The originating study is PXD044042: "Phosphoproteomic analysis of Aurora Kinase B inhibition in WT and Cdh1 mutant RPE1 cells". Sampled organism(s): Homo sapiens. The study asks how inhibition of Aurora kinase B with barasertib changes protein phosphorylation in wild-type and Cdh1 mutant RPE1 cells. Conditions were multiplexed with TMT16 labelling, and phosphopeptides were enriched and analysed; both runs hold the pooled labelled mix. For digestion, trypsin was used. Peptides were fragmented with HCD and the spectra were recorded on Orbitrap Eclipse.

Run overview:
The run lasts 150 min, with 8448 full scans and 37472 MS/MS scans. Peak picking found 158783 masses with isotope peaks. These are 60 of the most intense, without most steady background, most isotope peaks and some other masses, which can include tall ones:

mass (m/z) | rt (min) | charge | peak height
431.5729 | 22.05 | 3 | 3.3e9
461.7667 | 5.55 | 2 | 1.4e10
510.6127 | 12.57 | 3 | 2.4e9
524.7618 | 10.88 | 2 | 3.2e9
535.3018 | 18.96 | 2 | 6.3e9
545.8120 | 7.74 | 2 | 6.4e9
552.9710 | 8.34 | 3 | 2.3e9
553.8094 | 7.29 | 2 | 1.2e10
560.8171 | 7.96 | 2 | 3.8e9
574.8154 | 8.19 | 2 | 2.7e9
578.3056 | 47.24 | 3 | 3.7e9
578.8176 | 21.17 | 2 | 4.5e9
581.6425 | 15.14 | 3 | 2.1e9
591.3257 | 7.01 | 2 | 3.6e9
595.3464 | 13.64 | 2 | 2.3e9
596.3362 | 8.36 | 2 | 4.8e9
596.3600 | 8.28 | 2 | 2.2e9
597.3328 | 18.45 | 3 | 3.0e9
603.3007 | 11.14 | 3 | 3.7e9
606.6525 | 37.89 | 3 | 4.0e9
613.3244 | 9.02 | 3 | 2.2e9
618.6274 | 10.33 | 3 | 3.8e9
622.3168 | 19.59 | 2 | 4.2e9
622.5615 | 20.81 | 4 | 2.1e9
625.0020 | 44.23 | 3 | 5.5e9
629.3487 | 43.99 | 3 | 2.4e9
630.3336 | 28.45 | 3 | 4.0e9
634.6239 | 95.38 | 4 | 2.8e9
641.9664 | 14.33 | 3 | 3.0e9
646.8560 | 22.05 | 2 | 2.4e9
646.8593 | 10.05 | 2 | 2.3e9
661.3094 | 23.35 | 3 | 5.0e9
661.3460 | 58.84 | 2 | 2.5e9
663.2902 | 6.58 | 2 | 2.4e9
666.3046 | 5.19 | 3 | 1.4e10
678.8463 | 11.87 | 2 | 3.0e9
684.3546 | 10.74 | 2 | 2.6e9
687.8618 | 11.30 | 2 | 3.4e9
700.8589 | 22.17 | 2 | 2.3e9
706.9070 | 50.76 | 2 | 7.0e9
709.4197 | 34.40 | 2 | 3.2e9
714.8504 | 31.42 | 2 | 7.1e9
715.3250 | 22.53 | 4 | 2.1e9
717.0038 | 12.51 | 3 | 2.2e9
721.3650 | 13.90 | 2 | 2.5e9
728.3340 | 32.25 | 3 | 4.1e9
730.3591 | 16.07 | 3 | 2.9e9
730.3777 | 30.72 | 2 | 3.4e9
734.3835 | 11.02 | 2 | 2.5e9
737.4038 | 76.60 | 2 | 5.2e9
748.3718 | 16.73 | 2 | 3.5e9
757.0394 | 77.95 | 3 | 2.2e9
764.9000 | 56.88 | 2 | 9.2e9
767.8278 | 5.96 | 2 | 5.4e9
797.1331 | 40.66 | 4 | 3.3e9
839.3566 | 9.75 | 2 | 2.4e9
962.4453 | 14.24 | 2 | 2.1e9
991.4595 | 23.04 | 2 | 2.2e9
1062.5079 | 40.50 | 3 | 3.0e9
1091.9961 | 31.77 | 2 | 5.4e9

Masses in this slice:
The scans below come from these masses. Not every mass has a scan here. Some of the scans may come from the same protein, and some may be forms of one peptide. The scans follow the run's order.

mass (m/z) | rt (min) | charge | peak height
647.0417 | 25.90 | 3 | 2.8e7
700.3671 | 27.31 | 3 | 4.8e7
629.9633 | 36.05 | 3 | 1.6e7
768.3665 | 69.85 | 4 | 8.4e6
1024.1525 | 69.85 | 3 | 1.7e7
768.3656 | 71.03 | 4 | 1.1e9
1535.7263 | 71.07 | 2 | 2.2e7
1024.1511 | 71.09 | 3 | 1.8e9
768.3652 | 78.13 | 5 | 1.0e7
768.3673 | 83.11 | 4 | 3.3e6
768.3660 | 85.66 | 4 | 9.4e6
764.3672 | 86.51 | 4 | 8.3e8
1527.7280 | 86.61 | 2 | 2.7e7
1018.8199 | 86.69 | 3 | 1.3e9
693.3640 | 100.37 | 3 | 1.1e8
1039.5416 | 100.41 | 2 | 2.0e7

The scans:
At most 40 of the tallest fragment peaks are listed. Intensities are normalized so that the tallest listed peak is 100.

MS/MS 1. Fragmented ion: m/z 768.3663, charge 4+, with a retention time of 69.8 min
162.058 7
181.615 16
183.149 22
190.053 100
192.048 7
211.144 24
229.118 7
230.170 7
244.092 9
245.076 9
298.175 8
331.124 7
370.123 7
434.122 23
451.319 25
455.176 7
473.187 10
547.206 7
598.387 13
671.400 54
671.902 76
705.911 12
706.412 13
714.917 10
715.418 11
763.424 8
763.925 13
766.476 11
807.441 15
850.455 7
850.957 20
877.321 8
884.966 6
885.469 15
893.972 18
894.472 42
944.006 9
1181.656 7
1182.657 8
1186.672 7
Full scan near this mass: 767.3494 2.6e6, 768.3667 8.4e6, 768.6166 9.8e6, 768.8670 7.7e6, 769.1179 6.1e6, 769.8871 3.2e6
Annotation: 451.319 is y1 +K[TMTpro]; 598.387 is y2 +F; 766.476 is y4 +PA; 671.400 is y9^2+; 190.053 is b1 +[Acetyl]-M[Oxidation]; 434.122 is b3 +ED; 547.206 is b4 +L; 877.321 is b7 +DQS; 705.911 is y10-98^2+; 763.424 is y11-98^2+; 850.455 is y13-98^2+; 893.972 is y14-98^2+; 370.123 is b3-64; 162.058 is a1; 183.149 is PL-28 internal; 211.144 is PL internal; 229.118 is DL internal; 244.092 is DQ internal; 245.076 is ED internal; 298.175 is SPL internal; 331.124 is DQS internal; 473.187 is EDLD internal; 671.902 is y9^2+ isotope; 706.412 is y10-98^2+ isotope; 763.925 is y11-98^2+ isotope
Rank 1: [Acetyl]-M[Oxidation]EDLDQSPLVSSSDS[Phospho]PPRPQPAFK[TMTpro] (confidence 90%)
Protein: Reticulon-4 (RTN4, Q9NQC3)

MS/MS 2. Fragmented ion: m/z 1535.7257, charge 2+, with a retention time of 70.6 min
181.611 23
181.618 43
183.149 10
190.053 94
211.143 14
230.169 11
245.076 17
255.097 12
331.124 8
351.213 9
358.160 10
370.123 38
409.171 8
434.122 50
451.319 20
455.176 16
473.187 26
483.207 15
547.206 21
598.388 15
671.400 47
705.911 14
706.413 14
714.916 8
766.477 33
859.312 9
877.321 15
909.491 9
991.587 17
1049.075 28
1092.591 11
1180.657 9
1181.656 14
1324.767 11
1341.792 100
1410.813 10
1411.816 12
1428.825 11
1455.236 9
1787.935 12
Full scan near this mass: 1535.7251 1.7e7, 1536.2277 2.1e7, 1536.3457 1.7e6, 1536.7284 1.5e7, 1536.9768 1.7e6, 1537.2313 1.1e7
Same neutral mass as scan 1, at another charge. The peaks in common include scan 1's b1, b3, b4, b7, y1, y2 and y4.
Annotation: 451.319 is y1 +K[TMTpro]; 598.388 is y2 +F; 766.477 is y4 +PA; 991.587 is y6 +PQ; 1341.792 is y9 +PPR; 190.053 is b1 +[Acetyl]-M[Oxidation]; 434.122 is b3 +ED; 547.206 is b4 +L; 877.321 is b7 +DQS; 1324.767 is y9-17; 1410.813 is y10-98; 255.097 is b2-64; 370.123 is b3-64; 483.207 is b4-64; 859.312 is b7-18; 183.149 is PL-28 internal; 211.143 is PL internal; 245.076 is ED internal; 331.124 is DQS internal; 351.213 is PPR internal; 358.160 is EDL internal; 473.187 is EDLD internal; 1411.816 is y10-98 isotope
Rank 1: [Acetyl]-M[Oxidation]EDLDQSPLVSSSDS[Phospho]PPRPQPAFK[TMTpro] (confidence 55%) or [Acetyl]-M[Oxidation]EDLDQSPLVSSS[Phospho]DSPPRPQPAFK[TMTpro] (confidence 15%) or [Acetyl]-M[Oxidation]EDLDQSPLVSS[Phospho]SDSPPRPQPAFK[TMTpro] (confidence 10%) or [Acetyl]-M[Oxidation]EDLDQSPLVS[Phospho]SSDSPPRPQPAFK[TMTpro] (confidence 10%)
Protein: Reticulon-4 (RTN4, Q9NQC3)

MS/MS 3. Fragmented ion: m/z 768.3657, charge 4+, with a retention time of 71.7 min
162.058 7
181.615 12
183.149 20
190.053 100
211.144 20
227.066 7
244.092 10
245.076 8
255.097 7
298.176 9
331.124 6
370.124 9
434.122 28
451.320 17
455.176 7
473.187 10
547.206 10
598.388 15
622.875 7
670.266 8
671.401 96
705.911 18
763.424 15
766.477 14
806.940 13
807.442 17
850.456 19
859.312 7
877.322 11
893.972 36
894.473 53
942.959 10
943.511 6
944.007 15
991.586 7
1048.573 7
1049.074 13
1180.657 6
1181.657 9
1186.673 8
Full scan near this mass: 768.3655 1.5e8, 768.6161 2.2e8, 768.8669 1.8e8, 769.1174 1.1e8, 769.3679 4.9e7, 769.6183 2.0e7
Same precursor as scan 1, but 2 min later. Shared peaks include that scan's b1, b3, b4, b7, y1, y2, y4 and y9^2+.
Annotation: 451.320 is y1 +K[TMTpro]; 598.388 is y2 +F; 766.477 is y4 +PA; 991.586 is y6 +PQ; 622.875 is y8^2+ +PR; 671.401 is y9^2+ +P; 942.959 is y14^2+; 190.053 is b1 +[Acetyl]-M[Oxidation]; 434.122 is b3 +ED; 547.206 is b4 +L; 877.322 is b7 +DQS; 705.911 is y10-98^2+; 763.424 is y11-98^2+; 806.940 is y12-98^2+; 850.456 is y13-98^2+; 893.972 is y14-98^2+; 943.511 is y15-98^2+; 1048.573 is y17-98^2+; 255.097 is b2-64; 370.124 is b3-64; 859.312 is b7-18; 162.058 is a1; 183.149 is PL-28 internal; 211.144 is PL internal; 227.066 is ED-18 internal; 244.092 is DQ internal; 245.076 is ED internal; 298.176 is SPL internal; 331.124 is DQS internal; 473.187 is EDLD internal; 807.442 is y12-98^2+ isotope; 894.473 is y14-98^2+ isotope; 1049.074 is y17-98^2+ isotope
Rank 1: [Acetyl]-M[Oxidation]EDLDQSPLVSSSDS[Phospho]PPRPQPAFK[TMTpro] (confidence 99%)
Protein: Reticulon-4 (RTN4, Q9NQC3)

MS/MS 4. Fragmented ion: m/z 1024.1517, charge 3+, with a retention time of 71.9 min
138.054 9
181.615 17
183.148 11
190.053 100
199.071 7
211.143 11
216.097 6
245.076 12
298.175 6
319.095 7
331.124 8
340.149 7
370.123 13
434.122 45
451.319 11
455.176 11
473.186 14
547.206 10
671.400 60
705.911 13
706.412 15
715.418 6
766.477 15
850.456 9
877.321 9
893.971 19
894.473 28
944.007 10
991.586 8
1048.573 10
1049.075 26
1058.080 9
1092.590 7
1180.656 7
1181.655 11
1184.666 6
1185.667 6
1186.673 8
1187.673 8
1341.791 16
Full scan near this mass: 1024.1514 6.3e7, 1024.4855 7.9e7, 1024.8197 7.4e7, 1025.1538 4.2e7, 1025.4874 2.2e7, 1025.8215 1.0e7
The same neutral mass as scan 3, in a different charge state and at about the same time. The peaks in common include that scan's b1, b3, b4, b7, y1, y4, y6 and y9^2+.
Annotation: 451.319 is y1 +K[TMTpro]; 766.477 is y4 +PAF; 991.586 is y6 +PQ; 1341.791 is y9 +PPR; 671.400 is y9^2+; 190.053 is b1 +[Acetyl]-M[Oxidation]; 319.095 is b2 +E; 434.122 is b3 +D; 547.206 is b4 +L; 877.321 is b7 +DQS; 705.911 is y10-98^2+; 850.456 is y13-98^2+; 893.971 is y14-98^2+; 1048.573 is y17-98^2+; 370.123 is b3-64; 183.148 is PL-28 internal; 211.143 is PL internal; 216.097 is QS internal; 245.076 is ED internal; 298.175 is SPL internal; 331.124 is DQS internal; 473.186 is EDLD internal; 706.412 is y10-98^2+ isotope; 894.473 is y14-98^2+ isotope
Rank 1: [Acetyl]-M[Oxidation]EDLDQSPLVSSSDS[Phospho]PPRPQPAFK[TMTpro] (confidence 95%)
Protein: Reticulon-4 (RTN4, Q9NQC3)

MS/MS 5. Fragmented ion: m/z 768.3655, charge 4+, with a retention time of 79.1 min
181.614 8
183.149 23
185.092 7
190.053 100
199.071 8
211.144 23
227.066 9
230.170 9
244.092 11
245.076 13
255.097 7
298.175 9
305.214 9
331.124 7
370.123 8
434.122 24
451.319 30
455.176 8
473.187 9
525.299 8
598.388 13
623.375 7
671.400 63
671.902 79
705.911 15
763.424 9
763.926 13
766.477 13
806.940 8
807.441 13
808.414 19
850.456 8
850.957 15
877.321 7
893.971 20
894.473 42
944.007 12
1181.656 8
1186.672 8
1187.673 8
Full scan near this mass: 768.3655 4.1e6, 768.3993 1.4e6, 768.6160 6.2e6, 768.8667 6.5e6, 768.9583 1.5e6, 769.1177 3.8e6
The same neutral mass as scan 4, in a different charge state, but 7 min later. The peaks in common include scan 4's b1, b3, b7, y1, y4 and y9^2+.
Annotation: 451.319 is y1 +K[TMTpro]; 598.388 is y2 +F; 766.477 is y4 +PA; 671.400 is y9^2+; 190.053 is b1 +[Acetyl]-M[Oxidation]; 434.122 is b3 +ED; 877.321 is b7; 705.911 is y10-98^2+; 763.424 is y11-98^2+; 806.940 is y12-98^2+; 850.456 is y13-98^2+; 893.971 is y14-98^2+; 255.097 is b2-64; 370.123 is b3-64; 183.149 is PL-28 internal; 185.092 is SP internal; 211.144 is PL internal; 227.066 is ED-18 internal; 244.092 is DQ internal; 245.076 is ED internal; 298.175 is SPL internal; 331.124 is DQS internal; 473.187 is EDLD internal; 305.214 is tag ion; 671.902 is y9^2+ isotope; 763.926 is y11-98^2+ isotope; 807.441 is y12-98^2+ isotope; 850.957 is y13-98^2+ isotope; 894.473 is y14-98^2+ isotope
Rank 1: [Acetyl]-M[Oxidation]EDLDQSPLVSSSDS[Phospho]PPRPQPAFK[TMTpro] (confidence 99%)
Protein: Reticulon-4 (RTN4, Q9NQC3)

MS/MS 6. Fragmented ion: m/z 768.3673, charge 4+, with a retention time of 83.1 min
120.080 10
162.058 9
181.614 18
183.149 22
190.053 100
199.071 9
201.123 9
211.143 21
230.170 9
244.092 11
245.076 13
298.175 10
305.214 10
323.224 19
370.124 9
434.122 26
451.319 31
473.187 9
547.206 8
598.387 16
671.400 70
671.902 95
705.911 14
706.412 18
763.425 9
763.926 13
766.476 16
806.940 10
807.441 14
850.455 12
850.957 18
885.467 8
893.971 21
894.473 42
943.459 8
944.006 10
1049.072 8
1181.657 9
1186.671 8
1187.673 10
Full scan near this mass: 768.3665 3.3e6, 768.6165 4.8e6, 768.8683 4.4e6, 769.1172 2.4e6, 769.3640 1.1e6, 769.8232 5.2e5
Same precursor as scan 1, but 13 min later. Shared peaks include that scan's b1, b3, b4, y1, y2, y4 and y9^2+.
Annotation: 451.319 is y1 +K[TMTpro]; 598.387 is y2 +F; 766.476 is y4 +PA; 671.400 is y9^2+; 190.053 is b1 +[Acetyl]-M[Oxidation]; 434.122 is b3 +ED; 547.206 is b4 +L; 705.911 is y10-98^2+; 763.425 is y11-98^2+; 806.940 is y12-98^2+; 850.455 is y13-98^2+; 893.971 is y14-98^2+; 370.124 is b3-64; 162.058 is a1; 183.149 is PL-28 internal; 211.143 is PL internal; 244.092 is DQ internal; 245.076 is ED internal; 298.175 is SPL internal; 473.187 is EDLD internal; 120.080 is immonium F; 305.214 is tag ion; 671.902 is y9^2+ isotope; 706.412 is y10-98^2+ isotope; 763.926 is y11-98^2+ isotope; 807.441 is y12-98^2+ isotope; 850.957 is y13-98^2+ isotope; 894.473 is y14-98^2+ isotope
Rank 1: [Acetyl]-M[Oxidation]EDLDQSPLVSSSDS[Phospho]PPRPQPAFK[TMTpro] (confidence 99%)
Protein: Reticulon-4 (RTN4, Q9NQC3)

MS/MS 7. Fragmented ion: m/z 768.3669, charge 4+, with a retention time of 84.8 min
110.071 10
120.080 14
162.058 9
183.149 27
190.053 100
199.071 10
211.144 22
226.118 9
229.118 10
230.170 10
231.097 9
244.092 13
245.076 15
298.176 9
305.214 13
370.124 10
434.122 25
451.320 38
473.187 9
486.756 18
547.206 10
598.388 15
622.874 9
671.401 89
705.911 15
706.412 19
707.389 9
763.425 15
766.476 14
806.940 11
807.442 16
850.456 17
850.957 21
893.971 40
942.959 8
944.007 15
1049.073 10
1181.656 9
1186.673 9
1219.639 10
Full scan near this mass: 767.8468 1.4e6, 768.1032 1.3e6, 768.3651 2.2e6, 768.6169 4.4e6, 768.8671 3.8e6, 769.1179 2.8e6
The same precursor as scan 6, but 2 min later. The peaks in common include scan 6's b1, b3, b4, y1, y2, y4 and y9^2+.
Annotation: 451.320 is y1 +K[TMTpro]; 598.388 is y2 +F; 766.476 is y4 +PA; 622.874 is y8^2+; 671.401 is y9^2+ +P; 942.959 is y14^2+; 190.053 is b1 +[Acetyl]-M[Oxidation]; 434.122 is b3 +ED; 547.206 is b4 +L; 705.911 is y10-98^2+; 763.425 is y11-98^2+; 806.940 is y12-98^2+; 850.456 is y13-98^2+; 893.971 is y14-98^2+; 370.124 is b3-64; 162.058 is a1; 183.149 is PL-28 internal; 211.144 is PL internal; 226.118 is PQ internal; 229.118 is DL internal; 244.092 is DQ internal; 245.076 is ED internal; 298.176 is SPL internal; 473.187 is EDLD internal; 120.080 is immonium F; 305.214 is tag ion; 706.412 is y10-98^2+ isotope; 807.442 is y12-98^2+ isotope; 850.957 is y13-98^2+ isotope
Rank 1: [Acetyl]-M[Oxidation]EDLDQSPLVSSSDS[Phospho]PPRPQPAFK[TMTpro] (confidence 99%)
Protein: Reticulon-4 (RTN4, Q9NQC3)

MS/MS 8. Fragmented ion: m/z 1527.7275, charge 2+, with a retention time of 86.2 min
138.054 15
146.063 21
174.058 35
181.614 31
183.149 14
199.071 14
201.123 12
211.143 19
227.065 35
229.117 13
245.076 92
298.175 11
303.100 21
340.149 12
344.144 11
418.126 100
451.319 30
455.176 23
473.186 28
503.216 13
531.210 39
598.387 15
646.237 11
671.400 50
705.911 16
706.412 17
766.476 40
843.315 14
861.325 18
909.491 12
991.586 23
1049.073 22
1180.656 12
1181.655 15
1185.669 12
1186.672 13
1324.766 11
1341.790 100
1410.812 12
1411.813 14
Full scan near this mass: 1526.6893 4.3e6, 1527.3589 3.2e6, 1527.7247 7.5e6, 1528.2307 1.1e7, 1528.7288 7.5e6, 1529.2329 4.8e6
Against scan 5, the neutral mass is about 15.99 Da lighter. The peaks in common include that scan's y1, y2 and y4. Moved by the same mass: that scan's b1 to 174.058, b3 to 418.126, b7 to 861.325.
Annotation: 451.319 is y1 +K[TMTpro]; 598.387 is y2 +F; 766.476 is y4 +PA; 991.586 is y6 +PQ; 1341.790 is y9 +PPR; 174.058 is b1 +[Acetyl]-M; 303.100 is b2 +E; 418.126 is b3 +D; 531.210 is b4 +L; 646.237 is b5 +D; 861.325 is b7 +QS; 1324.766 is y9-17; 1410.812 is y10-98; 843.315 is b7-18; 146.063 is a1; 503.216 is a4; 183.149 is PL-28 internal; 201.123 is DL-28 internal; 211.143 is PL internal; 227.065 is ED-18 internal; 229.117 is DL internal; 245.076 is ED internal; 298.175 is SPL internal; 344.144 is DLD internal; 473.186 is EDLD internal; 1411.813 is y10-98 isotope
Rank 1: [Acetyl]-MEDLDQSPLVSSSDS[Phospho]PPRPQPAFK[TMTpro] (confidence 99%)
Protein: Reticulon-4 (RTN4, Q9NQC3)

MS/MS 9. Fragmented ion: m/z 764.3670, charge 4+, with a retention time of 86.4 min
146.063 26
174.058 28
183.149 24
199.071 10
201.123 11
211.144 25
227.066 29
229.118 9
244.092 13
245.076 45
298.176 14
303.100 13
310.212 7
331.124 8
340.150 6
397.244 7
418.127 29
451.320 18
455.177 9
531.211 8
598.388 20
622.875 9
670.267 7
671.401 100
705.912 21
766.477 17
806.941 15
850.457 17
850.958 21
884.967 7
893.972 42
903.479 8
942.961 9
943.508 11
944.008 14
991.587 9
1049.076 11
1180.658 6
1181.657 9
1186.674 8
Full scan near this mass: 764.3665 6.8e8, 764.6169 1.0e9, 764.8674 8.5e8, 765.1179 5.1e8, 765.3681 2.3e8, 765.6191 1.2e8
Same neutral mass as scan 8, at another charge and at about the same time. Recurring here: that scan's b1, b2, b3, b4, y1, y2, y4 and y6.
Annotation: 451.320 is y1 +K[TMTpro]; 598.388 is y2 +F; 766.477 is y4 +PA; 991.587 is y6 +PQ; 622.875 is y8^2+ +PR; 671.401 is y9^2+ +P; 942.961 is y14^2+; 174.058 is b1 +[Acetyl]-M; 303.100 is b2 +E; 418.127 is b3 +D; 531.211 is b4 +L; 705.912 is y10-98^2+; 806.941 is y12-98^2+; 850.457 is y13-98^2+; 893.972 is y14-98^2+; 943.508 is y15-98^2+; 146.063 is a1; 183.149 is PL-28 internal; 201.123 is DL-28 internal; 211.144 is PL internal; 227.066 is ED-18 internal; 229.118 is DL internal; 244.092 is DQ internal; 245.076 is ED internal; 298.176 is SPL internal; 310.212 is PLV internal; 331.124 is DQS internal; 397.244 is SPLV internal; 850.958 is y13-98^2+ isotope; 944.008 is y15-98^2+ isotope
Rank 1: [Acetyl]-MEDLDQSPLVSSSDS[Phospho]PPRPQPAFK[TMTpro] (confidence 95%)
Protein: Reticulon-4 (RTN4, Q9NQC3)

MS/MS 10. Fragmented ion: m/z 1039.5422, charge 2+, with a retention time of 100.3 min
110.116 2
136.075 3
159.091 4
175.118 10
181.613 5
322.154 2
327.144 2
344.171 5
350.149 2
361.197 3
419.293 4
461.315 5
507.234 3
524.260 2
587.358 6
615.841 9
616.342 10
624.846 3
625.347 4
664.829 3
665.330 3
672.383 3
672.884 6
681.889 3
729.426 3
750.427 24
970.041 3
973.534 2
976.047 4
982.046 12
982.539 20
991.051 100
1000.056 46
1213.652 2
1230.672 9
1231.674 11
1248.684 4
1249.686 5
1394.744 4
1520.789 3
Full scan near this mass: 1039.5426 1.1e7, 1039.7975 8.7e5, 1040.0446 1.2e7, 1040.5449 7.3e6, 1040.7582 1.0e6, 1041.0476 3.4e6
Annotation: 175.118 is y1 +R; 361.197 is y2 +W; 524.260 is y3 +Y; 750.427 is y5 +LL; 1249.686 is y10; 625.347 is y10^2+; 461.315 is b1 +[TMTpro]-R; 664.829 is b10^2+; 344.171 is y2-17; 507.234 is y3-17; 1231.674 is y10-18; 616.342 is y10-18^2+; 587.358 is b3-98; 1230.672 is b10-98; 615.841 is b10-98^2+; 672.383 is b11-98^2+; 136.075 is immonium Y; 159.091 is immonium W; 665.330 is b10^2+ isotope
Rank 1: [TMTpro]-RGS[Phospho]SGSVVVDLLYWR (confidence 70%) or [TMTpro]-RGSSGS[Phospho]VVVDLLYWR (confidence 20%) or [TMTpro]-RGSS[Phospho]GSVVVDLLYWR (confidence 10%)
Protein: a variant or close relative of Reticulon-4 (RTN4, Q9NQC3)

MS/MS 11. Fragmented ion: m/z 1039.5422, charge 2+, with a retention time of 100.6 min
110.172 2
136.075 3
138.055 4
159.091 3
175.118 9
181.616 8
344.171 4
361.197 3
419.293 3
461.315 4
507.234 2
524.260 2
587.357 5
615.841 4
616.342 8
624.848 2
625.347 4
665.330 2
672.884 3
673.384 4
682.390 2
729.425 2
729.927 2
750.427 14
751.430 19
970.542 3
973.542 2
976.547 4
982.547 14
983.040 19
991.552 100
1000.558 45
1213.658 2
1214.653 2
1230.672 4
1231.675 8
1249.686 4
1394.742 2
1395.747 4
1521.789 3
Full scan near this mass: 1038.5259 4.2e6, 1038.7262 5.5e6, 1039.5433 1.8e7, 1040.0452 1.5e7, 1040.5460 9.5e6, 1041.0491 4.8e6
Annotation: 175.118 is y1 +R; 361.197 is y2 +W; 524.260 is y3 +Y; 750.427 is y5 +LL; 1249.686 is y10; 625.347 is y10^2+; 461.315 is b1 +[TMTpro]-R; 344.171 is y2-17; 507.234 is y3-17; 1231.675 is y10-18; 616.342 is y10-18^2+; 587.357 is b3-98; 1230.672 is b10-98; 615.841 is b10-98^2+; 136.075 is immonium Y; 159.091 is immonium W
Rank 1: [TMTpro]-RGS[Phospho]SGSVVVDLLYWR (confidence 70%) or [TMTpro]-RGSSGS[Phospho]VVVDLLYWR (confidence 20%) or [TMTpro]-RGSS[Phospho]GSVVVDLLYWR (confidence 10%)
Protein: a variant or close relative of Reticulon-4 (RTN4, Q9NQC3)

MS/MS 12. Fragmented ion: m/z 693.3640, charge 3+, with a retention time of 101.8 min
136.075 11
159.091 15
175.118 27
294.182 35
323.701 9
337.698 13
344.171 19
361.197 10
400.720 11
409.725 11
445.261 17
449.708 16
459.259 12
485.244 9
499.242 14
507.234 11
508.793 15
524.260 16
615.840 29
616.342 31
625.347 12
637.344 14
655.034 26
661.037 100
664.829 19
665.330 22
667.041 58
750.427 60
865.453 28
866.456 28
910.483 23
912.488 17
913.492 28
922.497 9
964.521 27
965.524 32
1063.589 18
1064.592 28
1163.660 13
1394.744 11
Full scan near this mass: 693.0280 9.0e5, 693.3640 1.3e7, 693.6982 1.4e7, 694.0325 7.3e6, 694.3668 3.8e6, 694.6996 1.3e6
Annotation: 175.118 is y1 +R; 361.197 is y2 +W; 524.260 is y3 +Y; 637.344 is y4 +L; 750.427 is y5 +L; 865.453 is y6 +D; 964.521 is y7 +V; 1063.589 is y8 +V; 625.347 is y10^2+ +SV; 664.829 is b10^2+; 344.171 is y2-17; 507.234 is y3-17; 616.342 is y10-18^2+; 294.182 is b3-98^2+; 337.698 is b4-98^2+; 409.725 is b6-98^2+; 449.708 is b6-18^2+; 459.259 is b7-98^2+; 499.242 is b7-18^2+; 508.793 is b8-98^2+; 615.840 is b10-98^2+; 136.075 is immonium Y; 159.091 is immonium W; 665.330 is b10^2+ isotope; 866.456 is y6 isotope; 965.524 is y7 isotope
Rank 1: [TMTpro]-RGS[Phospho]SGSVVVDLLYWR (confidence 90%) or [TMTpro]-RGSS[Phospho]GSVVVDLLYWR (confidence 5%)
Protein: a variant or close relative of Reticulon-4 (RTN4, Q9NQC3)

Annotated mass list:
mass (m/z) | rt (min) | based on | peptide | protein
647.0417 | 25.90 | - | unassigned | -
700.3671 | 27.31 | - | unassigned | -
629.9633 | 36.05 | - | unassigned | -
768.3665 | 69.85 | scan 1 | [Acetyl]-M[Oxidation]EDLDQSPLVSSSDS[Phospho]PPRPQPAFK[TMTpro] | RTN4
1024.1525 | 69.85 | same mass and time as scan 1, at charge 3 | [Acetyl]-M[Oxidation]EDLDQSPLVSSSDS[Phospho]PPRPQPAFK[TMTpro] | RTN4
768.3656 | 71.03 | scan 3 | [Acetyl]-M[Oxidation]EDLDQSPLVSSSDS[Phospho]PPRPQPAFK[TMTpro] | RTN4
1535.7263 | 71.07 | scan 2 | [Acetyl]-M[Oxidation]EDLDQSPLVSSSDS[Phospho]PPRPQPAFK[TMTpro] (site uncertain) | RTN4
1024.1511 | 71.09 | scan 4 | [Acetyl]-M[Oxidation]EDLDQSPLVSSSDS[Phospho]PPRPQPAFK[TMTpro] | RTN4
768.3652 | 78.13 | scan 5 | [Acetyl]-M[Oxidation]EDLDQSPLVSSSDS[Phospho]PPRPQPAFK[TMTpro] | RTN4
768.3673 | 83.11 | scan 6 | [Acetyl]-M[Oxidation]EDLDQSPLVSSSDS[Phospho]PPRPQPAFK[TMTpro] | RTN4
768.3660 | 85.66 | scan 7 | [Acetyl]-M[Oxidation]EDLDQSPLVSSSDS[Phospho]PPRPQPAFK[TMTpro] | RTN4
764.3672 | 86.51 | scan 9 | [Acetyl]-MEDLDQSPLVSSSDS[Phospho]PPRPQPAFK[TMTpro] | RTN4
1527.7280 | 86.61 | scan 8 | [Acetyl]-MEDLDQSPLVSSSDS[Phospho]PPRPQPAFK[TMTpro] | RTN4
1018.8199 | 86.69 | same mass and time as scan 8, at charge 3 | [Acetyl]-MEDLDQSPLVSSSDS[Phospho]PPRPQPAFK[TMTpro] | RTN4
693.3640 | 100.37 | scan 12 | [TMTpro]-RGS[Phospho]SGSVVVDLLYWR (site uncertain) | a variant or close relative of RTN4
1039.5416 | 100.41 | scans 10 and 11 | [TMTpro]-RGS[Phospho]SGSVVVDLLYWR (site uncertain) | a variant or close relative of RTN4

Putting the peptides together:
- Scans 1, 2, 3, 4, 5, 6, 7, 8, 9, 10, 11 and 12: 2 peptides of Reticulon-4 (RTN4, Q9NQC3) or of its close relatives.